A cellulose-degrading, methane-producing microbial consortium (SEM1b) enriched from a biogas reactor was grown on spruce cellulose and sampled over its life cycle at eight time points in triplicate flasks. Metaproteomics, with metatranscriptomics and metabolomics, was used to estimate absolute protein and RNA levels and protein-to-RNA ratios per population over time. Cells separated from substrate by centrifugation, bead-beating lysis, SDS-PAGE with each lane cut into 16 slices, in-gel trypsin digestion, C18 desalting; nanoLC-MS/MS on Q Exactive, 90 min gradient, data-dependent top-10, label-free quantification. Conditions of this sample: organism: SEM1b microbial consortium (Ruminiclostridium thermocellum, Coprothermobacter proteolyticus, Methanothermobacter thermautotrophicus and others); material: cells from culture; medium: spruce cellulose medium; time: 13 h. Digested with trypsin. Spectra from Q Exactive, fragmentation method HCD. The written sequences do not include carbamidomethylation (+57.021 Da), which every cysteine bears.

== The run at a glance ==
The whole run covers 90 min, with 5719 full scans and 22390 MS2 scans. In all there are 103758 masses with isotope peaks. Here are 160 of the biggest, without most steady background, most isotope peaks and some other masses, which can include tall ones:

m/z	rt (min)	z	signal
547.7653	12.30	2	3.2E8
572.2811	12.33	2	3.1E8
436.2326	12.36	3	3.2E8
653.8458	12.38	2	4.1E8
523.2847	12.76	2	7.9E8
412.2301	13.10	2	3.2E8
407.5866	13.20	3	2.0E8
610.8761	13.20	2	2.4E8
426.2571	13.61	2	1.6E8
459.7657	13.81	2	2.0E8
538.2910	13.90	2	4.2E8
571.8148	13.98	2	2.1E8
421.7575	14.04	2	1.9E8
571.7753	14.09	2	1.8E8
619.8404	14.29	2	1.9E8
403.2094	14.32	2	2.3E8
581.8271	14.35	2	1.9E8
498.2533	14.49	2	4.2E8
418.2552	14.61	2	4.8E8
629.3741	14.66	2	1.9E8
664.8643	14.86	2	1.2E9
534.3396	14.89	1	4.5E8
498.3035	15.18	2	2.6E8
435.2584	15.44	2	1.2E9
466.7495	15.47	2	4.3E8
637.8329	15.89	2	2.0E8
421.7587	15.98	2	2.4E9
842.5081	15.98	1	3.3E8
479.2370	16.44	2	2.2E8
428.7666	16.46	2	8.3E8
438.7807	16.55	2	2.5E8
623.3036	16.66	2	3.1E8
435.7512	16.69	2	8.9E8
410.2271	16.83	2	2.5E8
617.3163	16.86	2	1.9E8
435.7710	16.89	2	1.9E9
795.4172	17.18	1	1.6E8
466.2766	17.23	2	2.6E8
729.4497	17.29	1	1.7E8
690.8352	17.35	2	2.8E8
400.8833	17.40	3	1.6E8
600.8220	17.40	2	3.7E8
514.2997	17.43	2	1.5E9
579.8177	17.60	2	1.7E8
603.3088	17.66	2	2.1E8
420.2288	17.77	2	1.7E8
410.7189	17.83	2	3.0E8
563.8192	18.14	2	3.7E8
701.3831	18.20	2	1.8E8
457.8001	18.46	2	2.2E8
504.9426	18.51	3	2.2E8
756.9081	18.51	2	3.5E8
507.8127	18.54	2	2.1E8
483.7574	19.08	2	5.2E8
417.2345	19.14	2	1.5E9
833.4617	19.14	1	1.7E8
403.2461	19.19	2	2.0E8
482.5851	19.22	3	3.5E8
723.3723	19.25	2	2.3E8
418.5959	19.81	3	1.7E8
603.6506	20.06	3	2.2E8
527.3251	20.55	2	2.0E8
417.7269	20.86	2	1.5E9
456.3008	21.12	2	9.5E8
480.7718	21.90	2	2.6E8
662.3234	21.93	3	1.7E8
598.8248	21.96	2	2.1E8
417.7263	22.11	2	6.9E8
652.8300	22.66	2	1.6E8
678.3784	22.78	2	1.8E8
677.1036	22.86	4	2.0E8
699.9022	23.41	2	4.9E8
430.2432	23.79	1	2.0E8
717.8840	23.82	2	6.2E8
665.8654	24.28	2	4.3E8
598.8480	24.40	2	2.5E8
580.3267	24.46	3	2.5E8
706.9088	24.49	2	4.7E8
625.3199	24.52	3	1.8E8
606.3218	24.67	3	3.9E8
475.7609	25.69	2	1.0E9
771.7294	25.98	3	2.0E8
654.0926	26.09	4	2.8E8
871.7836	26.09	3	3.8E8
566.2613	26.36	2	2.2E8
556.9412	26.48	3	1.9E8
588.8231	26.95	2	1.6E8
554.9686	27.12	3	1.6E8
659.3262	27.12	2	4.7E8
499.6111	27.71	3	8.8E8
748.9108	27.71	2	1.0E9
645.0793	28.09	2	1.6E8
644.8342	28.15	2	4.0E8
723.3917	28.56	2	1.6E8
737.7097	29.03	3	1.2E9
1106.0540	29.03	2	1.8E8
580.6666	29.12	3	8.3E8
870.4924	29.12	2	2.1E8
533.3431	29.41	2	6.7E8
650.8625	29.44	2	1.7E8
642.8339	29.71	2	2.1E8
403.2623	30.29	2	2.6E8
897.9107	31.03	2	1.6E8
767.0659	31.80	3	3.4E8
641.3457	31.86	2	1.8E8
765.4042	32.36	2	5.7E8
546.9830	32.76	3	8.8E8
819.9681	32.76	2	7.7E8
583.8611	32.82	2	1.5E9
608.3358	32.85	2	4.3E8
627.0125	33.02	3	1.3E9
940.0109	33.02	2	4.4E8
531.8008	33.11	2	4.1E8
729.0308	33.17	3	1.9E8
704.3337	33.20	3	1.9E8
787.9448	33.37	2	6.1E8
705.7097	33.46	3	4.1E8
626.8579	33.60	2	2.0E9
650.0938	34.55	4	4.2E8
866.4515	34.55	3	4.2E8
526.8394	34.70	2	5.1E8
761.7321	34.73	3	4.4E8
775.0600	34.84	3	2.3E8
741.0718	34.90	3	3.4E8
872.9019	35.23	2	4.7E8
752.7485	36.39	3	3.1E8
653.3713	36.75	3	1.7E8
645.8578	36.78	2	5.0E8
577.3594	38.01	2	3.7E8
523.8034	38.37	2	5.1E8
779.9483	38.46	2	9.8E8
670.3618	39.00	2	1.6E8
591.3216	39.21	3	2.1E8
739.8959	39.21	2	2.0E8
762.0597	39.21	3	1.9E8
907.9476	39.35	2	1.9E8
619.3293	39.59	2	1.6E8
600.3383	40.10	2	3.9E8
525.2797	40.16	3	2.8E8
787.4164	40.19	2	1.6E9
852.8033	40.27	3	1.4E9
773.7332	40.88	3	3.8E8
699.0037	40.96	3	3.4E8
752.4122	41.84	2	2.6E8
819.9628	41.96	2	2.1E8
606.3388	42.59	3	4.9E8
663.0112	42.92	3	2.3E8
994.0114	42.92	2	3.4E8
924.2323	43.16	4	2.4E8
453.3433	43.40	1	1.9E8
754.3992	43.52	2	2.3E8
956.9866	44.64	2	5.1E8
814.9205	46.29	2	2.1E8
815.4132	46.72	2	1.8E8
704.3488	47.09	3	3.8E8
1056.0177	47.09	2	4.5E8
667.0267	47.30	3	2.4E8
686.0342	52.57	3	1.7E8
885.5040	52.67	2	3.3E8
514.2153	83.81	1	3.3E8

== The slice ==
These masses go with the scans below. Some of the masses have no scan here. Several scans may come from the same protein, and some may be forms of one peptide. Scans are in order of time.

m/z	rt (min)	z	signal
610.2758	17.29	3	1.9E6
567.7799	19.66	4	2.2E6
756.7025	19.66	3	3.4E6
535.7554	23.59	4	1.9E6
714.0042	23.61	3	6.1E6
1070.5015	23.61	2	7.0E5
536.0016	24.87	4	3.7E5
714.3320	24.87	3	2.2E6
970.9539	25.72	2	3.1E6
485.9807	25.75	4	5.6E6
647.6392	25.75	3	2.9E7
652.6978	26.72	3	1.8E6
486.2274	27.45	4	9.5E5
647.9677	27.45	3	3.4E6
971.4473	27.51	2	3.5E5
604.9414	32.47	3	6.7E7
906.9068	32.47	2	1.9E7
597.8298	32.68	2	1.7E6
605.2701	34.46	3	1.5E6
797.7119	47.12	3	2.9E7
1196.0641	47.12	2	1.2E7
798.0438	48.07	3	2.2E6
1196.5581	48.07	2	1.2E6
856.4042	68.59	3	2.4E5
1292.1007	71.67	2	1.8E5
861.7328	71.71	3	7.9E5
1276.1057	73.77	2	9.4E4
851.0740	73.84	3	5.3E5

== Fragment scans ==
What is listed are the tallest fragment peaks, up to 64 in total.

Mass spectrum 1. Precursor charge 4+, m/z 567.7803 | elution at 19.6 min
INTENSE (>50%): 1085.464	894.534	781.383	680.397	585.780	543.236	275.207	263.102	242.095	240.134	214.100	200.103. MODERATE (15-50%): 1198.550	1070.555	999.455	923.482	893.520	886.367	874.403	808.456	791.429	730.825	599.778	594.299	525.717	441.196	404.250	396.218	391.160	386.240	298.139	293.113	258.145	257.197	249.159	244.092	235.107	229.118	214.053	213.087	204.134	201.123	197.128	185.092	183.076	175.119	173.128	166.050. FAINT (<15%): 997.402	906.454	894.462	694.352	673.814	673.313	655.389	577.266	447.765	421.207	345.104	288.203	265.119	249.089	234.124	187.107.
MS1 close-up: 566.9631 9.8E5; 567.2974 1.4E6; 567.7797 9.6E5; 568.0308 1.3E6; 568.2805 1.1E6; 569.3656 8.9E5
Plausible peptides:
1) AQKEHFDDGGIFDQIYEKK, probability 0.99
Protein: Sulfate ABC transporter, periplasmic sulfate-binding protein (Cthe_2531, A3DIF4, Acetivibrio thermocellus)
Peak labels:
275.207 y2
404.250 y3
680.397 y5
808.456 y6
923.482 y7
1070.555 y8
200.103 b2
594.299 b5
1085.464 b10
543.236 b10++
1198.550 b11
599.778 b11++
673.313 b12++
730.825 b13++
257.197 y2-H2O
386.240 y3-H2O
791.429 y6-NH3
396.218 y6-NH3++
906.454 y7-NH3
183.076 b2-NH3
235.107 int. FD-CO
240.134 int. KE-H2O
244.092 int. DQ
258.145 int. KE
263.102 int. FD
265.119 int. YE-CO
293.113 int. YE
345.104 int. DDGG
391.160 int. FDQ
421.207 int. YEK
673.814 b12++ isotope

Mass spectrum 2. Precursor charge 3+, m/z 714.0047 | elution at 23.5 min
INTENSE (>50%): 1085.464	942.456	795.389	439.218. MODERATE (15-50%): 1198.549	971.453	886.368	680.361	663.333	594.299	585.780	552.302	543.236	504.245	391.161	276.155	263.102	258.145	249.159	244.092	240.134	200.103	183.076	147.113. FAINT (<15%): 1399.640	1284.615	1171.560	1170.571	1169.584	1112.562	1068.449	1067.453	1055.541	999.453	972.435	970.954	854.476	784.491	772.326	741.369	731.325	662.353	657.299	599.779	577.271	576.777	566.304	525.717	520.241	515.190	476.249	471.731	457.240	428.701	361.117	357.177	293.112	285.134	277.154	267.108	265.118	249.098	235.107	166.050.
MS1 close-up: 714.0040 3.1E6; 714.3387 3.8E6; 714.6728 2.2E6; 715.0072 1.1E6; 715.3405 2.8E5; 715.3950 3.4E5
Relative to scan 1, this peptide measures about 128.10 Da lighter. Recurring here: scan 1's b2, b5, b10, b10++, b11 and b11++. Shifted by that mass: that scan's y2 to 147.113 (y1 here), y3 to 276.155 (y2 here), y5 to 552.302 (y4 here), y6 to 680.361 (y5 here), y7 to 795.389 (y6 here).
Plausible peptides:
1) AQKEHFDDGGIFDQIYEK, probability 0.99
Protein: Sulfate ABC transporter, periplasmic sulfate-binding protein (Cthe_2531, A3DIF4, Acetivibrio thermocellus)
Peak labels:
147.113 y1
276.155 y2
439.218 y3
552.302 y4
680.361 y5
795.389 y6
942.456 y7
471.731 y7++
1055.541 y8
1112.562 y9
1169.584 y10
1284.615 y11
1399.640 y12
970.954 y16++
200.103 b2
457.240 b4
594.299 b5
741.369 b6
428.701 b7++
1085.464 b10
543.236 b10++
1198.549 b11
599.779 b11++
258.145 y2-H2O
662.353 y5-H2O
663.333 y5-NH3
576.777 y10-NH3++
183.076 b2-NH3
577.271 b5-NH3
1067.453 b10-H2O
566.304 a5
235.107 int. FD-CO
244.092 int. DQ
249.098 int. EH-H2O
249.159 int. IY-CO
263.102 int. FD
265.118 int. YE-CO
267.108 int. EH
277.154 int. IY
285.134 int. HF
293.112 int. YE
357.177 int. DQI
391.161 int. FDQ
504.245 int. IFDQ
515.190 int. HFDD
520.241 int. DQIY
971.453 y16++ isotope
1068.449 b10-H2O isotope

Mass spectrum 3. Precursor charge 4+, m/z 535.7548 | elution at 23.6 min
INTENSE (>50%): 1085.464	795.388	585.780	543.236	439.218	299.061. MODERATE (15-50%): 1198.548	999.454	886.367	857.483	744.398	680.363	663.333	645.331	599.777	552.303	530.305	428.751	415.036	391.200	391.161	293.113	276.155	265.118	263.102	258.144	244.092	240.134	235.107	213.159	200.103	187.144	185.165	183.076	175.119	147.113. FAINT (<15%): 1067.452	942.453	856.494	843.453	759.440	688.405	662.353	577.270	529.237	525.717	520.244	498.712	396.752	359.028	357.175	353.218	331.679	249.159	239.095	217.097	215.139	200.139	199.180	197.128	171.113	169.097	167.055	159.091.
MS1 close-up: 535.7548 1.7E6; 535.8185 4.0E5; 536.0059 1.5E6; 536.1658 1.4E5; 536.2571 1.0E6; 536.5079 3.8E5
Same neutral mass as scan 2, at another charge and at about the same time. The peaks in common include scan 2's b11++, y1, y2, y3, y4, y5, y6 and y7.
Plausible peptides:
1) AQKEHFDDGGIFDQIYEK, probability 0.99
Protein: Sulfate ABC transporter, periplasmic sulfate-binding protein (Cthe_2531, A3DIF4, Acetivibrio thermocellus)
Peak labels:
147.113 y1
276.155 y2
439.218 y3
552.303 y4
680.363 y5
795.388 y6
942.453 y7
200.103 b2
1085.464 b10
543.236 b10++
1198.548 b11
599.777 b11++
258.144 y2-H2O
662.353 y5-H2O
663.333 y5-NH3
331.679 y5-H2O++
183.076 b2-NH3
577.270 b5-NH3
1067.452 b10-H2O
171.113 int. GI
235.107 int. FD-CO
244.092 int. DQ
263.102 int. FD
265.118 int. YE-CO
293.113 int. YE
357.175 int. DQI
391.161 int. FDQ
520.244 int. DQIY

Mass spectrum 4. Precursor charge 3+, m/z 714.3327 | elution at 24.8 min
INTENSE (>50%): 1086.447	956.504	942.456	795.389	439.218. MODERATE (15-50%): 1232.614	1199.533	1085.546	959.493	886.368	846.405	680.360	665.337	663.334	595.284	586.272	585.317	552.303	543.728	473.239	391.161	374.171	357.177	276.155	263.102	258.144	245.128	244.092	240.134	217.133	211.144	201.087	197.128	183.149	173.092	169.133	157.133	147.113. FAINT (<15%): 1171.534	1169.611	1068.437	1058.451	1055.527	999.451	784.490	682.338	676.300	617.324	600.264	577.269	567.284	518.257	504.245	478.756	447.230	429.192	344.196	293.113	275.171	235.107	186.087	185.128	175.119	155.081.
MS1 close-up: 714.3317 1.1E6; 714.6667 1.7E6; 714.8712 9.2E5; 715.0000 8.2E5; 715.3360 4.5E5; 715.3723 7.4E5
Relative to scan 2, this peptide measures about 0.98 Da heavier. The peaks in common include that scan's y1, y2, y3, y4, y5, y6 and y7. Shifted by that mass, divided by the ion's charge: scan 2's b2 to 201.087, b5 to 595.284, b7++ to 429.192, b10 to 1086.447, b10++ to 543.728.
Plausible peptides:
1) AQ(+0.98)KEHFDDGGIFDQIYEK, probability 0.98
Protein: Sulfate ABC transporter, periplasmic sulfate-binding protein (Cthe_2531, A3DIF4, Acetivibrio thermocellus)
Peak labels:
147.113 y1
276.155 y2
439.218 y3
552.303 y4
680.360 y5
795.389 y6
942.456 y7
201.087 b2
595.284 b5
429.192 b7++
1086.447 b10
543.728 b10++
1199.533 b11
600.264 b11++
258.144 y2-H2O
663.334 y5-NH3
577.269 b5-H2O
1068.437 b10-H2O
173.092 a2
567.284 a5
1058.451 a10
1171.534 a11
235.107 int. FD-CO
244.092 int. DQ
263.102 int. FD
293.113 int. YE
357.177 int. DQI
391.161 int. FDQ
504.245 int. IFDQ

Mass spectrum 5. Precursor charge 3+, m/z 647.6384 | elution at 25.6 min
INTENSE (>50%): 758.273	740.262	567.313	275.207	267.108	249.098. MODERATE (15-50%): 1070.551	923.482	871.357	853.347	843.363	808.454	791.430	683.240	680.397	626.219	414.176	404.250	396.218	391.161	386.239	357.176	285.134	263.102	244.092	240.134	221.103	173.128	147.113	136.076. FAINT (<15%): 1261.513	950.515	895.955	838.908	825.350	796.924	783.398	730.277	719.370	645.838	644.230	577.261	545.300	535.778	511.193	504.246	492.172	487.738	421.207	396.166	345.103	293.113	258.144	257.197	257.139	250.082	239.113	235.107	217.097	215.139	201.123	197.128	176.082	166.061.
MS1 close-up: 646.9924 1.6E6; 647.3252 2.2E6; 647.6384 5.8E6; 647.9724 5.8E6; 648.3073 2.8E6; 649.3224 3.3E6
Compared with scan 1, this peptide measures about 327.20 Da lighter. Shared peaks include that scan's y2, y3, y5, y6, y7 and y8. Shifted by that mass: scan 1's b5 to 267.108 (b2 here), b10 to 758.273 (b7 here), b11 to 871.357 (b8 here).
Plausible peptides:
1) EHFDDGGIFDQIYEKK, probability 0.99
Protein: Sulfate ABC transporter, periplasmic sulfate-binding protein (Cthe_2531, A3DIF4, Acetivibrio thermocellus)
Peak labels:
147.113 y1
275.207 y2
404.250 y3
567.313 y4
680.397 y5
808.454 y6
923.482 y7
1070.551 y8
535.778 y8++
267.108 b2
414.176 b3
644.230 b5
758.273 b7
871.357 b8
1261.513 b11
257.197 y2-H2O
386.239 y3-H2O
791.430 y6-NH3
396.218 y6-NH3++
249.098 b2-H2O
396.166 b3-H2O
511.193 b4-H2O
626.219 b5-H2O
683.240 b6-H2O
740.262 b7-H2O
853.347 b8-H2O
239.113 a2
730.277 a7
843.363 a8
235.107 int. FD-CO
240.134 int. EK-H2O
244.092 int. DQ
257.139 int. HF-CO
258.144 int. EK
263.102 int. FD
285.134 int. HF
293.113 int. YE
345.103 int. DDGG
357.176 int. DQI
391.161 int. FDQ
421.207 int. YEK
504.246 int. IFDQ
136.076 Y immonium

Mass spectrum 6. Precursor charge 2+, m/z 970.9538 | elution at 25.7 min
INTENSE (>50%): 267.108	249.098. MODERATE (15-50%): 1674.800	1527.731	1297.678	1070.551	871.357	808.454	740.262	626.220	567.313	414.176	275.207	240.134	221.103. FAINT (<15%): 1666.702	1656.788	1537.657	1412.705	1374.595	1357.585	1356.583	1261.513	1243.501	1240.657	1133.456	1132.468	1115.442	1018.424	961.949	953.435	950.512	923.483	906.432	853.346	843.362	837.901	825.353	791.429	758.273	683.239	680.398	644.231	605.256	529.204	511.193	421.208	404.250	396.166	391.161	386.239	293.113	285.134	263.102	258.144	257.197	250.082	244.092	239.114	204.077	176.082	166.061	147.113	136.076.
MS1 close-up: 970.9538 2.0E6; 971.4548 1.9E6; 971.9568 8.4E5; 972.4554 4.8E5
Same neutral mass as scan 5, at another charge and at about the same time. Recurring here: that scan's y1, y2, y3, y4, y5, y6, y7 and y8.
Plausible peptides:
1) EHFDDGGIFDQIYEKK, probability 0.99
Protein: Sulfate ABC transporter, periplasmic sulfate-binding protein (Cthe_2531, A3DIF4, Acetivibrio thermocellus)
Peak labels:
147.113 y1
275.207 y2
404.250 y3
567.313 y4
680.398 y5
808.454 y6
923.483 y7
1070.551 y8
1240.657 y10
1297.678 y11
1412.705 y12
1527.731 y13
1674.800 y14
837.901 y14++
906.432 y15++
267.108 b2
414.176 b3
529.204 b4
644.231 b5
758.273 b7
871.357 b8
1018.424 b9
1133.456 b10
1261.513 b11
1374.595 b12
1537.657 b13
1666.702 b14
257.197 y2-H2O
386.239 y3-H2O
791.429 y6-NH3
1656.788 y14-H2O
249.098 b2-H2O
396.166 b3-H2O
511.193 b4-H2O
626.220 b5-H2O
683.239 b6-H2O
740.262 b7-H2O
853.346 b8-H2O
1115.442 b10-H2O
1243.501 b11-H2O
1356.583 b12-H2O
239.114 a2
843.362 a8
961.949 prec-H2O++
240.134 int. EK-H2O
244.092 int. DQ
258.144 int. EK
263.102 int. FD
285.134 int. HF
293.113 int. YE
391.161 int. FDQ
421.208 int. YEK
136.076 Y immonium
1357.585 b12-H2O isotope

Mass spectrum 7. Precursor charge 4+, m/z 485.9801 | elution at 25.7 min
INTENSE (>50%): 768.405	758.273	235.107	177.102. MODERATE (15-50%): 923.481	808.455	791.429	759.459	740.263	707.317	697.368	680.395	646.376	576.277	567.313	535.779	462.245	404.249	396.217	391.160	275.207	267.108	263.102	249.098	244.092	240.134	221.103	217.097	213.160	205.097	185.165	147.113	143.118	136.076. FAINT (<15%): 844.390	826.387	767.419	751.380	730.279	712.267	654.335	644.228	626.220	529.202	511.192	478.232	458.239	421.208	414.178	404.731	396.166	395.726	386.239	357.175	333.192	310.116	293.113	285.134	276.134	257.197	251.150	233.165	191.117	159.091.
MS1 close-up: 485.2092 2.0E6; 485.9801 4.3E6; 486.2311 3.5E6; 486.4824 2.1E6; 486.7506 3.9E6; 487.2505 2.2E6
Same neutral mass as scan 6, in a different charge state and at about the same time. Recurring here: that scan's b7, y1, y2, y3, y4, y5, y6 and y7.
Plausible peptides:
1) EHFDDGGIFDQIYEKK, probability 0.99
Protein: Sulfate ABC transporter, periplasmic sulfate-binding protein (Cthe_2531, A3DIF4, Acetivibrio thermocellus)
Peak labels:
147.113 y1
275.207 y2
404.249 y3
567.313 y4
680.395 y5
808.455 y6
404.731 y6++
923.481 y7
462.245 y7++
535.779 y8++
267.108 b2
414.178 b3
529.202 b4
644.228 b5
758.273 b7
257.197 y2-H2O
386.239 y3-H2O
791.429 y6-NH3
395.726 y6-H2O++
396.217 y6-NH3++
249.098 b2-H2O
396.166 b3-H2O
511.192 b4-H2O
626.220 b5-H2O
740.263 b7-H2O
730.279 a7
235.107 int. FD-CO
244.092 int. DQ
263.102 int. FD
285.134 int. HF
293.113 int. YE
357.175 int. DQI
391.160 int. FDQ
421.208 int. YEK
136.076 Y immonium

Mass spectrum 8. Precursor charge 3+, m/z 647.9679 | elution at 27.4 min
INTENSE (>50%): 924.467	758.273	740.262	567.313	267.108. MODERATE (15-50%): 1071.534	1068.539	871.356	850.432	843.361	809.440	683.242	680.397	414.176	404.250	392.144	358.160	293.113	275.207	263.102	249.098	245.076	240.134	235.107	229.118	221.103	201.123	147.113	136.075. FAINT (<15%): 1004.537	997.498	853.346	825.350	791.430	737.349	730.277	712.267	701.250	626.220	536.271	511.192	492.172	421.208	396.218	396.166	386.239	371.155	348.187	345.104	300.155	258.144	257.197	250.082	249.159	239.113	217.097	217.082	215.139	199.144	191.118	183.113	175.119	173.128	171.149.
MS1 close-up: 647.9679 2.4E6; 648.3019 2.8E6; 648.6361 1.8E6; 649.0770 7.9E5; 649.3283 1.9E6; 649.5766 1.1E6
Relative to scan 5, this peptide measures about 0.99 Da heavier. Shared peaks include that scan's b3, b7, b8, y1, y2, y3, y4 and y5. Moved by the same mass, divided by the ion's charge: scan 5's y6 to 809.440, y7 to 924.467, y8 to 1071.534, y8++ to 536.271.
Plausible peptides:
1) EHFDDGGIFDQ(+0.98)IYEKK, probability 0.99
Protein: Sulfate ABC transporter, periplasmic sulfate-binding protein (Cthe_2531, A3DIF4, Acetivibrio thermocellus)
Peak labels:
147.113 y1
275.207 y2
404.250 y3
567.313 y4
680.397 y5
809.440 y6
924.467 y7
1071.534 y8
536.271 y8++
267.108 b2
414.176 b3
701.250 b6
758.273 b7
871.356 b8
257.197 y2-H2O
386.239 y3-H2O
791.430 y6-H2O
396.218 y6-H2O++
249.098 b2-H2O
396.166 b3-H2O
511.192 b4-H2O
626.220 b5-H2O
683.242 b6-H2O
740.262 b7-H2O
853.346 b8-H2O
239.113 a2
730.277 a7
843.361 a8
217.082 int. DQ(+0.98)-CO
235.107 int. FD-CO
240.134 int. EK-H2O
245.076 int. DQ(+0.98)
258.144 int. EK
263.102 int. FD
293.113 int. YE
345.104 int. DDGG
358.160 int. DQ(+0.98)I
392.144 int. FDQ(+0.98)
421.208 int. YEK
136.075 Y immonium

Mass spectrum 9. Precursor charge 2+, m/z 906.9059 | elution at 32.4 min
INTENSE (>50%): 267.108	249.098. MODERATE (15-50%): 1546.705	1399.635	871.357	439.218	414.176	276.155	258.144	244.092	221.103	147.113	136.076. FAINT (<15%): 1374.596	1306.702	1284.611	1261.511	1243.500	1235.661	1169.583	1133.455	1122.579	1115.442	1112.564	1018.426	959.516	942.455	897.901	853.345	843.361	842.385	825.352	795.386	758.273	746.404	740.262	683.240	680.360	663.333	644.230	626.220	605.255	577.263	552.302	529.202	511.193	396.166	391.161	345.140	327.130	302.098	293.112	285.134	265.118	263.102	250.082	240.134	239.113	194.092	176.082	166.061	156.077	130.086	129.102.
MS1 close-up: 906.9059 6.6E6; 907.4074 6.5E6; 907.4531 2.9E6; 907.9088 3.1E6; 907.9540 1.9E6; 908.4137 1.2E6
Against scan 7, this peptide measures about 128.09 Da lighter. The peaks in common include that scan's b2, b3, b4, b5, b7 and y1. Moved by the same mass: that scan's y3 to 276.155 (y2 here), y4 to 439.218 (y3 here), y5 to 552.302 (y4 here), y6 to 680.360 (y5 here), y7 to 795.386 (y6 here).
Plausible peptides:
1) EHFDDGGIFDQIYEK, probability 0.99
Protein: Sulfate ABC transporter, periplasmic sulfate-binding protein (Cthe_2531, A3DIF4, Acetivibrio thermocellus)
Peak labels:
147.113 y1
276.155 y2
439.218 y3
552.302 y4
680.360 y5
795.386 y6
942.455 y7
1112.564 y9
1169.583 y10
1284.611 y11
1399.635 y12
1546.705 y13
842.385 y14++
267.108 b2
414.176 b3
529.202 b4
644.230 b5
758.273 b7
871.357 b8
1018.426 b9
1133.455 b10
1261.511 b11
1374.596 b12
129.102 y1-H2O
130.086 y1-NH3
258.144 y2-H2O
663.333 y5-NH3
249.098 b2-H2O
396.166 b3-H2O
511.193 b4-H2O
626.220 b5-H2O
683.240 b6-H2O
740.262 b7-H2O
853.345 b8-H2O
1115.442 b10-H2O
1243.500 b11-H2O
239.113 a2
843.361 a8
897.901 prec-H2O++
244.092 int. DQ
263.102 int. FD
265.118 int. YE-CO
285.134 int. HF
293.112 int. YE
391.161 int. FDQ
136.076 Y immonium

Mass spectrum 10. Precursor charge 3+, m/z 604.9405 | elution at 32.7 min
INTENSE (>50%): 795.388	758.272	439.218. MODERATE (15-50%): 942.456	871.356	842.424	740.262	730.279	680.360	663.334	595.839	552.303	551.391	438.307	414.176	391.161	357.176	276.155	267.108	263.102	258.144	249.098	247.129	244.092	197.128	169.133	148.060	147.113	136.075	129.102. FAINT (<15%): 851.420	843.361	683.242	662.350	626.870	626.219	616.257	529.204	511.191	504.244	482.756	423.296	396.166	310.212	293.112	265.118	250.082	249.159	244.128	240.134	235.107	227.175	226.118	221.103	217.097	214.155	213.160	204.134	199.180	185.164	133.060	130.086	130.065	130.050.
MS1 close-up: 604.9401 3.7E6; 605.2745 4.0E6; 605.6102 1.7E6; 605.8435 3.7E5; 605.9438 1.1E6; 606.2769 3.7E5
Same neutral mass as scan 9, at another charge and at about the same time. Shared peaks include that scan's b8, y1, y2, y3, y4, y5, y6 and y7.
Plausible peptides:
1) EHFDDGGIFDQIYEK, probability 0.99
Protein: Sulfate ABC transporter, periplasmic sulfate-binding protein (Cthe_2531, A3DIF4, Acetivibrio thermocellus)
Peak labels:
147.113 y1
276.155 y2
439.218 y3
552.303 y4
680.360 y5
795.388 y6
942.456 y7
267.108 b2
414.176 b3
529.204 b4
758.272 b7
871.356 b8
129.102 y1-H2O
130.086 y1-NH3
258.144 y2-H2O
662.350 y5-H2O
663.334 y5-NH3
249.098 b2-H2O
396.166 b3-H2O
511.191 b4-H2O
626.219 b5-H2O
683.242 b6-H2O
740.262 b7-H2O
730.279 a7
843.361 a8
235.107 int. FD-CO
244.092 int. DQ
263.102 int. FD
265.118 int. YE-CO
293.112 int. YE
357.176 int. DQI
391.161 int. FDQ
504.244 int. IFDQ
136.075 Y immonium

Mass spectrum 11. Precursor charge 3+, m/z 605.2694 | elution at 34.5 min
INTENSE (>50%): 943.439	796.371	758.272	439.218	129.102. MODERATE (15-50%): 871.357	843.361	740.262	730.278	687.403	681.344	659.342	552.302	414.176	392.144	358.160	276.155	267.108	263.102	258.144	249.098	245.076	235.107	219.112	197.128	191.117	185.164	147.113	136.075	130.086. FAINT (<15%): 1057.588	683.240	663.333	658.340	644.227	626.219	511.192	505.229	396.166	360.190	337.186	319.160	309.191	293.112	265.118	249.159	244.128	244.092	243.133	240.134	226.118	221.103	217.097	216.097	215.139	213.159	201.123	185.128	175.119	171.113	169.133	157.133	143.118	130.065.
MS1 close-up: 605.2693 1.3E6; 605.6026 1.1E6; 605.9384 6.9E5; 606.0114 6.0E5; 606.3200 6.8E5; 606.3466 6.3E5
Relative to scan 10, this peptide measures about 0.99 Da heavier. Shared peaks include scan 10's b2, b3, b7, b8, y1, y2, y3 and y4. Moved by the same mass: scan 10's y5 to 681.344, y6 to 796.371, y7 to 943.439.
Plausible peptides:
1) EHFDDGGIFDQ(+0.98)IYEK, probability 0.99
Protein: Sulfate ABC transporter, periplasmic sulfate-binding protein (Cthe_2531, A3DIF4, Acetivibrio thermocellus)
Peak labels:
147.113 y1
276.155 y2
439.218 y3
552.302 y4
681.344 y5
796.371 y6
943.439 y7
267.108 b2
414.176 b3
644.227 b5
758.272 b7
871.357 b8
129.102 y1-H2O
130.086 y1-NH3
258.144 y2-H2O
663.333 y5-H2O
249.098 b2-H2O
396.166 b3-H2O
511.192 b4-H2O
626.219 b5-H2O
683.240 b6-H2O
740.262 b7-H2O
730.278 a7
843.361 a8
143.118 int. GI-CO
171.113 int. GI
215.139 int. Q(+0.98)I-CO
235.107 int. FD-CO
243.133 int. Q(+0.98)I
245.076 int. DQ(+0.98)
263.102 int. FD
265.118 int. YE-CO
293.112 int. YE
358.160 int. DQ(+0.98)I
392.144 int. FDQ(+0.98)
505.229 int. IFDQ(+0.98)
136.075 Y immonium

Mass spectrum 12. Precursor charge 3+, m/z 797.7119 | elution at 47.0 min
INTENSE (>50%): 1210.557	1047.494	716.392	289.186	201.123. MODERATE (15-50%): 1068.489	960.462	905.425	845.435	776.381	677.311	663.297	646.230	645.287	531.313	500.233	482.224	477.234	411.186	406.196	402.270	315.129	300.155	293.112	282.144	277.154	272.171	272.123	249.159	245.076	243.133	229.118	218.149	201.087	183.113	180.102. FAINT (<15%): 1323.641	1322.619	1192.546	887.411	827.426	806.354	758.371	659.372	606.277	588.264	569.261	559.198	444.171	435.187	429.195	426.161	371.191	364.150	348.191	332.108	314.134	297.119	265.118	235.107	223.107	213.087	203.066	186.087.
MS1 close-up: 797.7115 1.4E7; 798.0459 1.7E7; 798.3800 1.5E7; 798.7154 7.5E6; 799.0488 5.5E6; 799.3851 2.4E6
Plausible peptides:
1) EVAEAYLEYLYSDEGQEIAAK, probability 0.99
Protein: Sulfate ABC transporter, periplasmic sulfate-binding protein (Cthe_2531, A3DIF4, Acetivibrio thermocellus)
Peak labels:
218.149 y2
289.186 y3
402.270 y4
531.313 y5
659.372 y6
716.392 y7
845.435 y8
960.462 y9
1047.494 y10
1210.557 y11
1323.641 y12
229.118 b2
300.155 b3
429.195 b4
500.233 b5
663.297 b6
776.381 b7
905.425 b8
1068.489 b9
827.426 y8-H2O
1192.546 y11-H2O
282.144 b3-H2O
411.186 b4-H2O
482.224 b5-H2O
645.287 b6-H2O
758.371 b7-H2O
887.411 b8-H2O
201.123 a2
186.087 int. GQ
201.087 int. AE
203.066 int. SD
235.107 int. AY
243.133 int. LE
245.076 int. DE
249.159 int. YL-CO
265.118 int. EY-CO
272.123 int. AEA
277.154 int. YL
293.112 int. EY
297.119 int. EGQ-H2O
315.129 int. EGQ
332.108 int. SDE
348.191 int. AYL
364.150 int. EAY
371.191 int. QEI
406.196 int. YLE
435.187 int. AEAY
444.171 int. EGQE
477.234 int. EAYL
569.261 int. YLEY

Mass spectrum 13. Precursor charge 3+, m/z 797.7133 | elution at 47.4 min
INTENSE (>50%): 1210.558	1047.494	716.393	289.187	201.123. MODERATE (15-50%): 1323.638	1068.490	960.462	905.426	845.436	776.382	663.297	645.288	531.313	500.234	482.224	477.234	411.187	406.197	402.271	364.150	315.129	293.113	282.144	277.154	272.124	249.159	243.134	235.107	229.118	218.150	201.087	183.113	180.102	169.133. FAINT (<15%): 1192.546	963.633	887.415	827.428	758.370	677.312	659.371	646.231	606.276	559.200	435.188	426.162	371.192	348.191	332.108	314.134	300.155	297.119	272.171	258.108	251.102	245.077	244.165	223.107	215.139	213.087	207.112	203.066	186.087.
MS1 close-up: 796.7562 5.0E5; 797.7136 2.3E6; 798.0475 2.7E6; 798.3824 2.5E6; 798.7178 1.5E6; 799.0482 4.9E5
The same precursor as scan 12 and at about the same time. Shared peaks include that scan's y5, y6, y7, y8, y9, y10, y11 and y12.
Plausible peptides:
1) EVAEAYLEYLYSDEGQEIAAK, probability 0.99
Protein: Sulfate ABC transporter, periplasmic sulfate-binding protein (Cthe_2531, A3DIF4, Acetivibrio thermocellus)
Peak labels:
218.150 y2
289.187 y3
402.271 y4
531.313 y5
659.371 y6
716.393 y7
845.436 y8
960.462 y9
1047.494 y10
1210.558 y11
1323.638 y12
229.118 b2
300.155 b3
500.234 b5
663.297 b6
776.382 b7
905.426 b8
1068.490 b9
827.428 y8-H2O
1192.546 y11-H2O
282.144 b3-H2O
411.187 b4-H2O
482.224 b5-H2O
645.288 b6-H2O
758.370 b7-H2O
887.415 b8-H2O
201.123 a2
186.087 int. GQ
201.087 int. AE
203.066 int. SD
207.112 int. AY-CO
215.139 int. LE-CO
223.107 int. YS-CO
235.107 int. AY
243.134 int. LE
245.077 int. DE
249.159 int. YL-CO
251.102 int. YS
258.108 int. QE
272.124 int. AEA
277.154 int. YL
293.113 int. EY
297.119 int. EGQ-H2O
315.129 int. EGQ
332.108 int. SDE
348.191 int. AYL
364.150 int. EAY
371.192 int. QEI
406.197 int. YLE
435.188 int. AEAY
477.234 int. EAYL

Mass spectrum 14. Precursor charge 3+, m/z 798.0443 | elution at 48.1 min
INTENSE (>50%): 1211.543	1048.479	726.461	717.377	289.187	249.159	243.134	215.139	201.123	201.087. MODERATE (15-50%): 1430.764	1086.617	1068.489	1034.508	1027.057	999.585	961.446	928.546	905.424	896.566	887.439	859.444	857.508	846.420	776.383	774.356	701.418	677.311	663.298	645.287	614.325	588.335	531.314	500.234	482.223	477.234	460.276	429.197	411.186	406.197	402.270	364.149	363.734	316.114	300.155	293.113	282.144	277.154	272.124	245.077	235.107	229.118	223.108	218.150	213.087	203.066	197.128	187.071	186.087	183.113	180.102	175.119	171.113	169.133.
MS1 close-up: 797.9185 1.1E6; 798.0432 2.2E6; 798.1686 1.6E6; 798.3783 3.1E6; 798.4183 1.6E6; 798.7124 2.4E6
Relative to scan 13, this peptide measures about 0.99 Da heavier. The peaks in common include scan 13's b6, b7, b8, b9, y2, y3, y4 and y5. Moved by the same mass: scan 13's y7 to 717.377, y8 to 846.420, y9 to 961.446, y10 to 1048.479, y11 to 1211.543.
Plausible peptides:
1) EVAEAYLEYLYSDEGQ(+0.98)EIAAK, probability 0.95
Protein: Sulfate ABC transporter, periplasmic sulfate-binding protein (Cthe_2531, A3DIF4, Acetivibrio thermocellus)
Peak labels:
218.150 y2
289.187 y3
402.270 y4
531.314 y5
717.377 y7
846.420 y8
961.446 y9
1048.479 y10
1211.543 y11
229.118 b2
300.155 b3
429.197 b4
500.234 b5
663.298 b6
776.383 b7
905.424 b8
1068.489 b9
282.144 b3-H2O
411.186 b4-H2O
482.223 b5-H2O
645.287 b6-H2O
201.123 a2
171.113 int. VA
187.071 int. EG
201.087 int. AE
203.066 int. SD
215.139 int. LE-CO
235.107 int. AY
243.134 int. LE
245.077 int. DE
249.159 int. YL-CO
272.124 int. AEA
277.154 int. YL
293.113 int. EY
316.114 int. EGQ(+0.98)
364.149 int. EAY
406.197 int. YLE
477.234 int. EAYL

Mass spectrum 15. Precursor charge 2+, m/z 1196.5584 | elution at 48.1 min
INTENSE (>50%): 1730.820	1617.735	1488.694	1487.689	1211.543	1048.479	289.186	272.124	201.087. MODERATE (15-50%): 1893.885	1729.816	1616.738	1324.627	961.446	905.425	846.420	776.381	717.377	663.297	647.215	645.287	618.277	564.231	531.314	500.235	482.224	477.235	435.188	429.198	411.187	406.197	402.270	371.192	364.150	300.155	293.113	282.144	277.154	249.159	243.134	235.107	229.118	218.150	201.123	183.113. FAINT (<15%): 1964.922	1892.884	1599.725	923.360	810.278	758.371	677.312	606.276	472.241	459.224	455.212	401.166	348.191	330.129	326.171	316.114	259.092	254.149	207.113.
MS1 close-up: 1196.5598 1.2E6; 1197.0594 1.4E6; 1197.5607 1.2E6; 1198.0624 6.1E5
The same neutral mass as scan 14, at another charge and at about the same time. Shared peaks include that scan's y3, y4, y5, y7, y8, y9, y10 and y11.
Plausible peptides:
1) EVAEAYLEYLYSDEGQ(+0.98)EIAAK, probability 0.95
Protein: Sulfate ABC transporter, periplasmic sulfate-binding protein (Cthe_2531, A3DIF4, Acetivibrio thermocellus)
Peak labels:
218.150 y2
289.186 y3
402.270 y4
531.314 y5
717.377 y7
846.420 y8
961.446 y9
1048.479 y10
1211.543 y11
606.276 y11++
1324.627 y12
1487.689 y13
1616.738 y14
1729.816 y15
1892.884 y16
229.118 b2
300.155 b3
429.198 b4
500.235 b5
663.297 b6
776.381 b7
905.425 b8
282.144 b3-H2O
411.187 b4-H2O
482.224 b5-H2O
645.287 b6-H2O
758.371 b7-H2O
201.123 a2
472.241 a5
201.087 int. AE
207.113 int. AY-CO
235.107 int. AY
243.134 int. LE
249.159 int. YL-CO
259.092 int. Q(+0.98)E
272.124 int. AEA
277.154 int. YL
293.113 int. EY
316.114 int. EGQ(+0.98)
348.191 int. AYL
364.150 int. EAY
371.192 int. VAEA
406.197 int. YLE
435.188 int. AEAY
477.235 int. EAYL
1488.694 y13 isotope
1617.735 y14 isotope
1730.820 y15 isotope

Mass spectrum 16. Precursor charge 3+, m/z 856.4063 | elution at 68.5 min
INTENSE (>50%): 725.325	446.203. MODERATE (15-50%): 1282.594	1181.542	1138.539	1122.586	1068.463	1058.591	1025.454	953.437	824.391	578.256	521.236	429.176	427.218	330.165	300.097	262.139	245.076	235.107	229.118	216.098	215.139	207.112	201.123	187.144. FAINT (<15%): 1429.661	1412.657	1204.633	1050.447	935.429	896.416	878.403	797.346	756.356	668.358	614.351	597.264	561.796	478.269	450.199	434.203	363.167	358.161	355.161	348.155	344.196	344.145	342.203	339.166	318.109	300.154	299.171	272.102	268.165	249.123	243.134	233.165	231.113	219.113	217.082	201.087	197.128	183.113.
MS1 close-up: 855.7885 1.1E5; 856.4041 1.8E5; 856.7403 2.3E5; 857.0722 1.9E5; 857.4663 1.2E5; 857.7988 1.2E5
Plausible peptides:
1) YASQFAEVELFTIDEVFGGW(+15.99)DK, probability 0.75
Protein: Sulfate ABC transporter, periplasmic sulfate-binding protein (Cthe_2531, A3DIF4, Acetivibrio thermocellus), if the peptide is right
Peak labels:
262.139 y2
521.236 y4
578.256 y5
725.325 y6
363.167 y6++
824.391 y7
953.437 y8
1068.463 y9
1181.542 y10
1282.594 y11
1429.661 y12
235.107 b2
450.199 b4
597.264 b5
797.346 b7
896.416 b8
1025.454 b9
1138.539 b10
446.203 y3-H2O
935.429 y8-H2O
1050.447 y9-H2O
878.403 b8-H2O
207.112 a2
187.144 int. TI-CO
197.128 int. TI-H2O
201.087 int. AE
201.123 int. EV-CO
215.139 int. TI
216.098 int. SQ
217.082 int. DE-CO
219.113 int. FA
229.118 int. EV
231.113 int. FT-H2O
243.134 int. EL
245.076 int. DE
249.123 int. FT
300.154 int. AEV
318.109 int. W(+15.99)D
330.165 int. TID
342.203 int. VEL
344.145 int. DEV
348.155 int. FAE
358.161 int. EVE
434.203 int. ASQF

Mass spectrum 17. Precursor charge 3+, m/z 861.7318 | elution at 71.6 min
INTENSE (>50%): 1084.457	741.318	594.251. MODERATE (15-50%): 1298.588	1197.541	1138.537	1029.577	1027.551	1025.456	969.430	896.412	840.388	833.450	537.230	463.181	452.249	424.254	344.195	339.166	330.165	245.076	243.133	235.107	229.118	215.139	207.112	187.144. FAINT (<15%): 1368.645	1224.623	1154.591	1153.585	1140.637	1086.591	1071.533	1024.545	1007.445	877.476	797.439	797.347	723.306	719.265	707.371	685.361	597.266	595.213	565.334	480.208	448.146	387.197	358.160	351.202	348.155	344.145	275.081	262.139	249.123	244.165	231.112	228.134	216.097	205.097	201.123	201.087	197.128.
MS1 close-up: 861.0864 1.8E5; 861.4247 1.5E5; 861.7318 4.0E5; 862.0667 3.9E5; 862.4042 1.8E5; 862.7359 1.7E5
Plausible peptides:
1) YASQFAEVELFTIDEVFGGW(+31.99)DK, probability 0.90
Protein: Sulfate ABC transporter, periplasmic sulfate-binding protein (Cthe_2531, A3DIF4, Acetivibrio thermocellus)
Peak labels:
262.139 y2
480.208 y3
537.230 y4
594.251 y5
741.318 y6
840.388 y7
969.430 y8
1084.457 y9
1197.541 y10
1298.588 y11
235.107 b2
597.266 b5
797.347 b7
896.412 b8
1025.456 b9
1138.537 b10
463.181 y3-NH3
723.306 y6-H2O
1007.445 b9-H2O
1368.645 b12-H2O
207.112 a2
187.144 int. TI-CO
197.128 int. TI-H2O
201.087 int. AE
201.123 int. EV-CO
205.097 int. FG
215.139 int. TI
216.097 int. SQ
229.118 int. EV
231.112 int. FT-H2O
243.133 int. EL
245.076 int. DE
249.123 int. FT
330.165 int. TID
344.145 int. DEV
348.155 int. FAE
358.160 int. EVE
448.146 int. GGW(+31.99)D

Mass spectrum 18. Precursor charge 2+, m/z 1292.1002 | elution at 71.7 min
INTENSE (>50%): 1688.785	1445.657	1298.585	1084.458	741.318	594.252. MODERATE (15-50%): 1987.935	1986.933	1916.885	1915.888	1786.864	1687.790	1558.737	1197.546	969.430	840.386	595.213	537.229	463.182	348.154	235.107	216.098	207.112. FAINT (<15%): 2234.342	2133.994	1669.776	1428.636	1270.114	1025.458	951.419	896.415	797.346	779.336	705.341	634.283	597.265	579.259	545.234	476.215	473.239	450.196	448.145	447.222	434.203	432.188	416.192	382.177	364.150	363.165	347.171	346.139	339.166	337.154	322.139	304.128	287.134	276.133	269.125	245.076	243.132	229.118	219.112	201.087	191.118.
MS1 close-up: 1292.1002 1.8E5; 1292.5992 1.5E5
The same neutral mass as scan 17, at another charge and at about the same time. The peaks in common include that scan's y4, y5, y6, y7, y8, y9, y10 and y11.
Plausible peptides:
1) YASQFAEVELFTIDEVFGGW(+31.99)DK, probability 0.85
Protein: Sulfate ABC transporter, periplasmic sulfate-binding protein (Cthe_2531, A3DIF4, Acetivibrio thermocellus)
Peak labels:
537.229 y4
594.252 y5
741.318 y6
840.386 y7
969.430 y8
1084.458 y9
1197.546 y10
1298.585 y11
1445.657 y12
1558.737 y13
1687.790 y14
1786.864 y15
1915.888 y16
1986.933 y17
2133.994 y18
235.107 b2
322.139 b3
450.196 b4
597.265 b5
797.346 b7
896.415 b8
1025.458 b9
463.182 y3-NH3
951.419 y8-H2O
1428.636 y12-NH3
1669.776 y14-H2O
304.128 b3-H2O
432.188 b4-H2O
579.259 b5-H2O
779.336 b7-H2O
207.112 a2
191.118 int. FA-CO
201.087 int. AE
216.098 int. SQ
219.112 int. FA
229.118 int. EV
243.132 int. EL
245.076 int. DE
269.125 int. ASQ-H2O
276.133 int. QF
287.134 int. ASQ
347.171 int. QFA
348.154 int. FAE
363.165 int. SQF
434.203 int. ASQF
447.222 int. FAEV
448.145 int. GGW(+31.99)D
476.215 int. QFAE
1688.785 y14 isotope
1916.885 y16 isotope
1987.935 y17 isotope

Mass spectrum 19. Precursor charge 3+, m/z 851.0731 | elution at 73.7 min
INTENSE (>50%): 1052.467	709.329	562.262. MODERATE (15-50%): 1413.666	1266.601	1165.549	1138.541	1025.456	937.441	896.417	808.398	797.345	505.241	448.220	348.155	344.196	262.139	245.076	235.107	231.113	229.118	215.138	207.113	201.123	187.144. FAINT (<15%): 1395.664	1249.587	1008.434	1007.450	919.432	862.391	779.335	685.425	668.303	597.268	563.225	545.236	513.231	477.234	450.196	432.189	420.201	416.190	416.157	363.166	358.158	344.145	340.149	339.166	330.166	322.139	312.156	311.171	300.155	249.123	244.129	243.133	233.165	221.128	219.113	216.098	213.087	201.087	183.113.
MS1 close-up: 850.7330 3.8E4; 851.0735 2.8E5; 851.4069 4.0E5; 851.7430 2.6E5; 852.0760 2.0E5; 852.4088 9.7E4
Against scan 17, this peptide measures about 31.98 Da lighter. The peaks in common include scan 17's b2, b5, b7, b8, b9, b10 and y2. Shifted by that mass: that scan's y3 to 448.220, y5 to 562.262, y6 to 709.329, y7 to 808.398, y8 to 937.441.
Plausible peptides:
1) YASQFAEVELFTIDEVFGGWDK, probability 0.99
Protein: Sulfate ABC transporter, periplasmic sulfate-binding protein (Cthe_2531, A3DIF4, Acetivibrio thermocellus)
Peak labels:
262.139 y2
448.220 y3
505.241 y4
562.262 y5
709.329 y6
808.398 y7
937.441 y8
1052.467 y9
1165.549 y10
1266.601 y11
1413.666 y12
235.107 b2
322.139 b3
450.196 b4
597.268 b5
668.303 b6
797.345 b7
896.417 b8
1025.456 b9
1138.541 b10
244.129 y2-H2O
216.098 y3-NH3++
545.236 y5-NH3
919.432 y8-H2O
1395.664 y12-H2O
432.189 b4-H2O
779.335 b7-H2O
1007.450 b9-H2O
1008.434 b9-NH3
207.113 a2
187.144 int. TI-CO
201.087 int. AE
201.123 int. EV-CO
215.138 int. TI
219.113 int. FA
221.128 int. FT-CO
229.118 int. EV
231.113 int. FT-H2O
243.133 int. EL
245.076 int. DE
249.123 int. FT
300.155 int. AEV
312.156 int. TID-H2O
330.166 int. TID
340.149 int. EVE-H2O
344.145 int. DEV
348.155 int. FAE
358.158 int. EVE
363.166 int. SQF
416.157 int. GGWD
477.234 int. FTID

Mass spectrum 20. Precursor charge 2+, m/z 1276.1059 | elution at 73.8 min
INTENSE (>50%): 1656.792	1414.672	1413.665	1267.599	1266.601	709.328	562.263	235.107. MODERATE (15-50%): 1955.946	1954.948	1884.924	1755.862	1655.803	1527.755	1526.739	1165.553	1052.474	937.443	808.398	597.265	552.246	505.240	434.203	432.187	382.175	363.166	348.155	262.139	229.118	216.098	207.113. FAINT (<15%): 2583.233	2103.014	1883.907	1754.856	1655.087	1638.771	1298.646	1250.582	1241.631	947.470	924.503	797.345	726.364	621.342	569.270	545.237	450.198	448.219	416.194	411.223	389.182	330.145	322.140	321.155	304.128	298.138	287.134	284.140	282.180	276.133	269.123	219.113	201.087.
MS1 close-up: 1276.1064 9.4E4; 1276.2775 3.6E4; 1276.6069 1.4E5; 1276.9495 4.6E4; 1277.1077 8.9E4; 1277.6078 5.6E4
Same neutral mass as scan 19, in a different charge state and at about the same time. Recurring here: scan 19's y5, y6, y7, y8, y9, y10, y11 and y12.
Plausible peptides:
1) YASQFAEVELFTIDEVFGGWDK, probability 0.99
Protein: Sulfate ABC transporter, periplasmic sulfate-binding protein (Cthe_2531, A3DIF4, Acetivibrio thermocellus)
Peak labels:
262.139 y2
448.219 y3
505.240 y4
562.263 y5
709.328 y6
808.398 y7
937.443 y8
1052.474 y9
1165.553 y10
1266.601 y11
1413.665 y12
1526.739 y13
1655.803 y14
1754.856 y15
1883.907 y16
1954.948 y17
235.107 b2
322.140 b3
450.198 b4
597.265 b5
797.345 b7
545.237 y5-NH3
1638.771 y14-NH3
304.128 b3-H2O
432.187 b4-H2O
207.113 a2
569.270 a5
1267.599 prec-NH3++
201.087 int. AE
216.098 int. SQ
219.113 int. FA
229.118 int. EV
269.123 int. ASQ-H2O
276.133 int. QF
287.134 int. ASQ
330.145 int. FAE-H2O
348.155 int. FAE
363.166 int. SQF
434.203 int. ASQF
1414.672 y12 isotope
1527.755 y13 isotope
1656.792 y14 isotope
1955.946 y17 isotope

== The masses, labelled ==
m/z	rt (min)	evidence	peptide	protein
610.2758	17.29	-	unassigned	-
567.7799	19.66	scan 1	AQKEHFDDGGIFDQIYEKK	Sulfate ABC transporter, periplasmic sulfate-binding protein (A3DIF4)
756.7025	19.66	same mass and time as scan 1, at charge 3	AQKEHFDDGGIFDQIYEKK	Sulfate ABC transporter, periplasmic sulfate-binding protein (A3DIF4)
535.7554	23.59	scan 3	AQKEHFDDGGIFDQIYEK	Sulfate ABC transporter, periplasmic sulfate-binding protein (A3DIF4)
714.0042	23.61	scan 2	AQKEHFDDGGIFDQIYEK	Sulfate ABC transporter, periplasmic sulfate-binding protein (A3DIF4)
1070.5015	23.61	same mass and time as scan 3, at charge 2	AQKEHFDDGGIFDQIYEK	Sulfate ABC transporter, periplasmic sulfate-binding protein (A3DIF4)
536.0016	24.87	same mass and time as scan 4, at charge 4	AQ(+0.98)KEHFDDGGIFDQIYEK	Sulfate ABC transporter, periplasmic sulfate-binding protein (A3DIF4)
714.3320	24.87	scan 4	AQ(+0.98)KEHFDDGGIFDQIYEK	Sulfate ABC transporter, periplasmic sulfate-binding protein (A3DIF4)
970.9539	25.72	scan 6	EHFDDGGIFDQIYEKK	Sulfate ABC transporter, periplasmic sulfate-binding protein (A3DIF4)
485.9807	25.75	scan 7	EHFDDGGIFDQIYEKK	Sulfate ABC transporter, periplasmic sulfate-binding protein (A3DIF4)
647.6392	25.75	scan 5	EHFDDGGIFDQIYEKK	Sulfate ABC transporter, periplasmic sulfate-binding protein (A3DIF4)
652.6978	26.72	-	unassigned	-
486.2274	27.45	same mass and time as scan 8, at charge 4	EHFDDGGIFDQ(+0.98)IYEKK	Sulfate ABC transporter, periplasmic sulfate-binding protein (A3DIF4)
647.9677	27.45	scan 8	EHFDDGGIFDQ(+0.98)IYEKK	Sulfate ABC transporter, periplasmic sulfate-binding protein (A3DIF4)
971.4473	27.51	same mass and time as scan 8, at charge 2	EHFDDGGIFDQ(+0.98)IYEKK	Sulfate ABC transporter, periplasmic sulfate-binding protein (A3DIF4)
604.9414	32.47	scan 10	EHFDDGGIFDQIYEK	Sulfate ABC transporter, periplasmic sulfate-binding protein (A3DIF4)
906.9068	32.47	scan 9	EHFDDGGIFDQIYEK	Sulfate ABC transporter, periplasmic sulfate-binding protein (A3DIF4)
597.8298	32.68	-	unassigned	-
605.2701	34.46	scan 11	EHFDDGGIFDQ(+0.98)IYEK	Sulfate ABC transporter, periplasmic sulfate-binding protein (A3DIF4)
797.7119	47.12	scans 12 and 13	EVAEAYLEYLYSDEGQEIAAK	Sulfate ABC transporter, periplasmic sulfate-binding protein (A3DIF4)
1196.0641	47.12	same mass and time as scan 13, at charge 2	EVAEAYLEYLYSDEGQEIAAK	Sulfate ABC transporter, periplasmic sulfate-binding protein (A3DIF4)
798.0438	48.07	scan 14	EVAEAYLEYLYSDEGQ(+0.98)EIAAK	Sulfate ABC transporter, periplasmic sulfate-binding protein (A3DIF4)
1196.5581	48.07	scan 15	EVAEAYLEYLYSDEGQ(+0.98)EIAAK	Sulfate ABC transporter, periplasmic sulfate-binding protein (A3DIF4)
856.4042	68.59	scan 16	YASQFAEVELFTIDEVFGGW(+15.99)DK (uncertain)	Sulfate ABC transporter, periplasmic sulfate-binding protein (A3DIF4), if the peptide is right
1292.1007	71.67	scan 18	YASQFAEVELFTIDEVFGGW(+31.99)DK	Sulfate ABC transporter, periplasmic sulfate-binding protein (A3DIF4)
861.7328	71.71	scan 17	YASQFAEVELFTIDEVFGGW(+31.99)DK	Sulfate ABC transporter, periplasmic sulfate-binding protein (A3DIF4)
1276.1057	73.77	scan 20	YASQFAEVELFTIDEVFGGWDK	Sulfate ABC transporter, periplasmic sulfate-binding protein (A3DIF4)
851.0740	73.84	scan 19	YASQFAEVELFTIDEVFGGWDK	Sulfate ABC transporter, periplasmic sulfate-binding protein (A3DIF4)

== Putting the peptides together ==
- Scans 1, 2, 3, 4, 5, 6, 7, 8, 9, 10, 11, 12, 13, 14, 15, 17, 18, 19 and 20: 6 peptides of Sulfate ABC transporter, periplasmic sulfate-binding protein (Cthe_2531, A3DIF4, Acetivibrio thermocellus). These scans cover residues 282-302 and 316-356 of its 356 residues. Scan 16 may belong here too.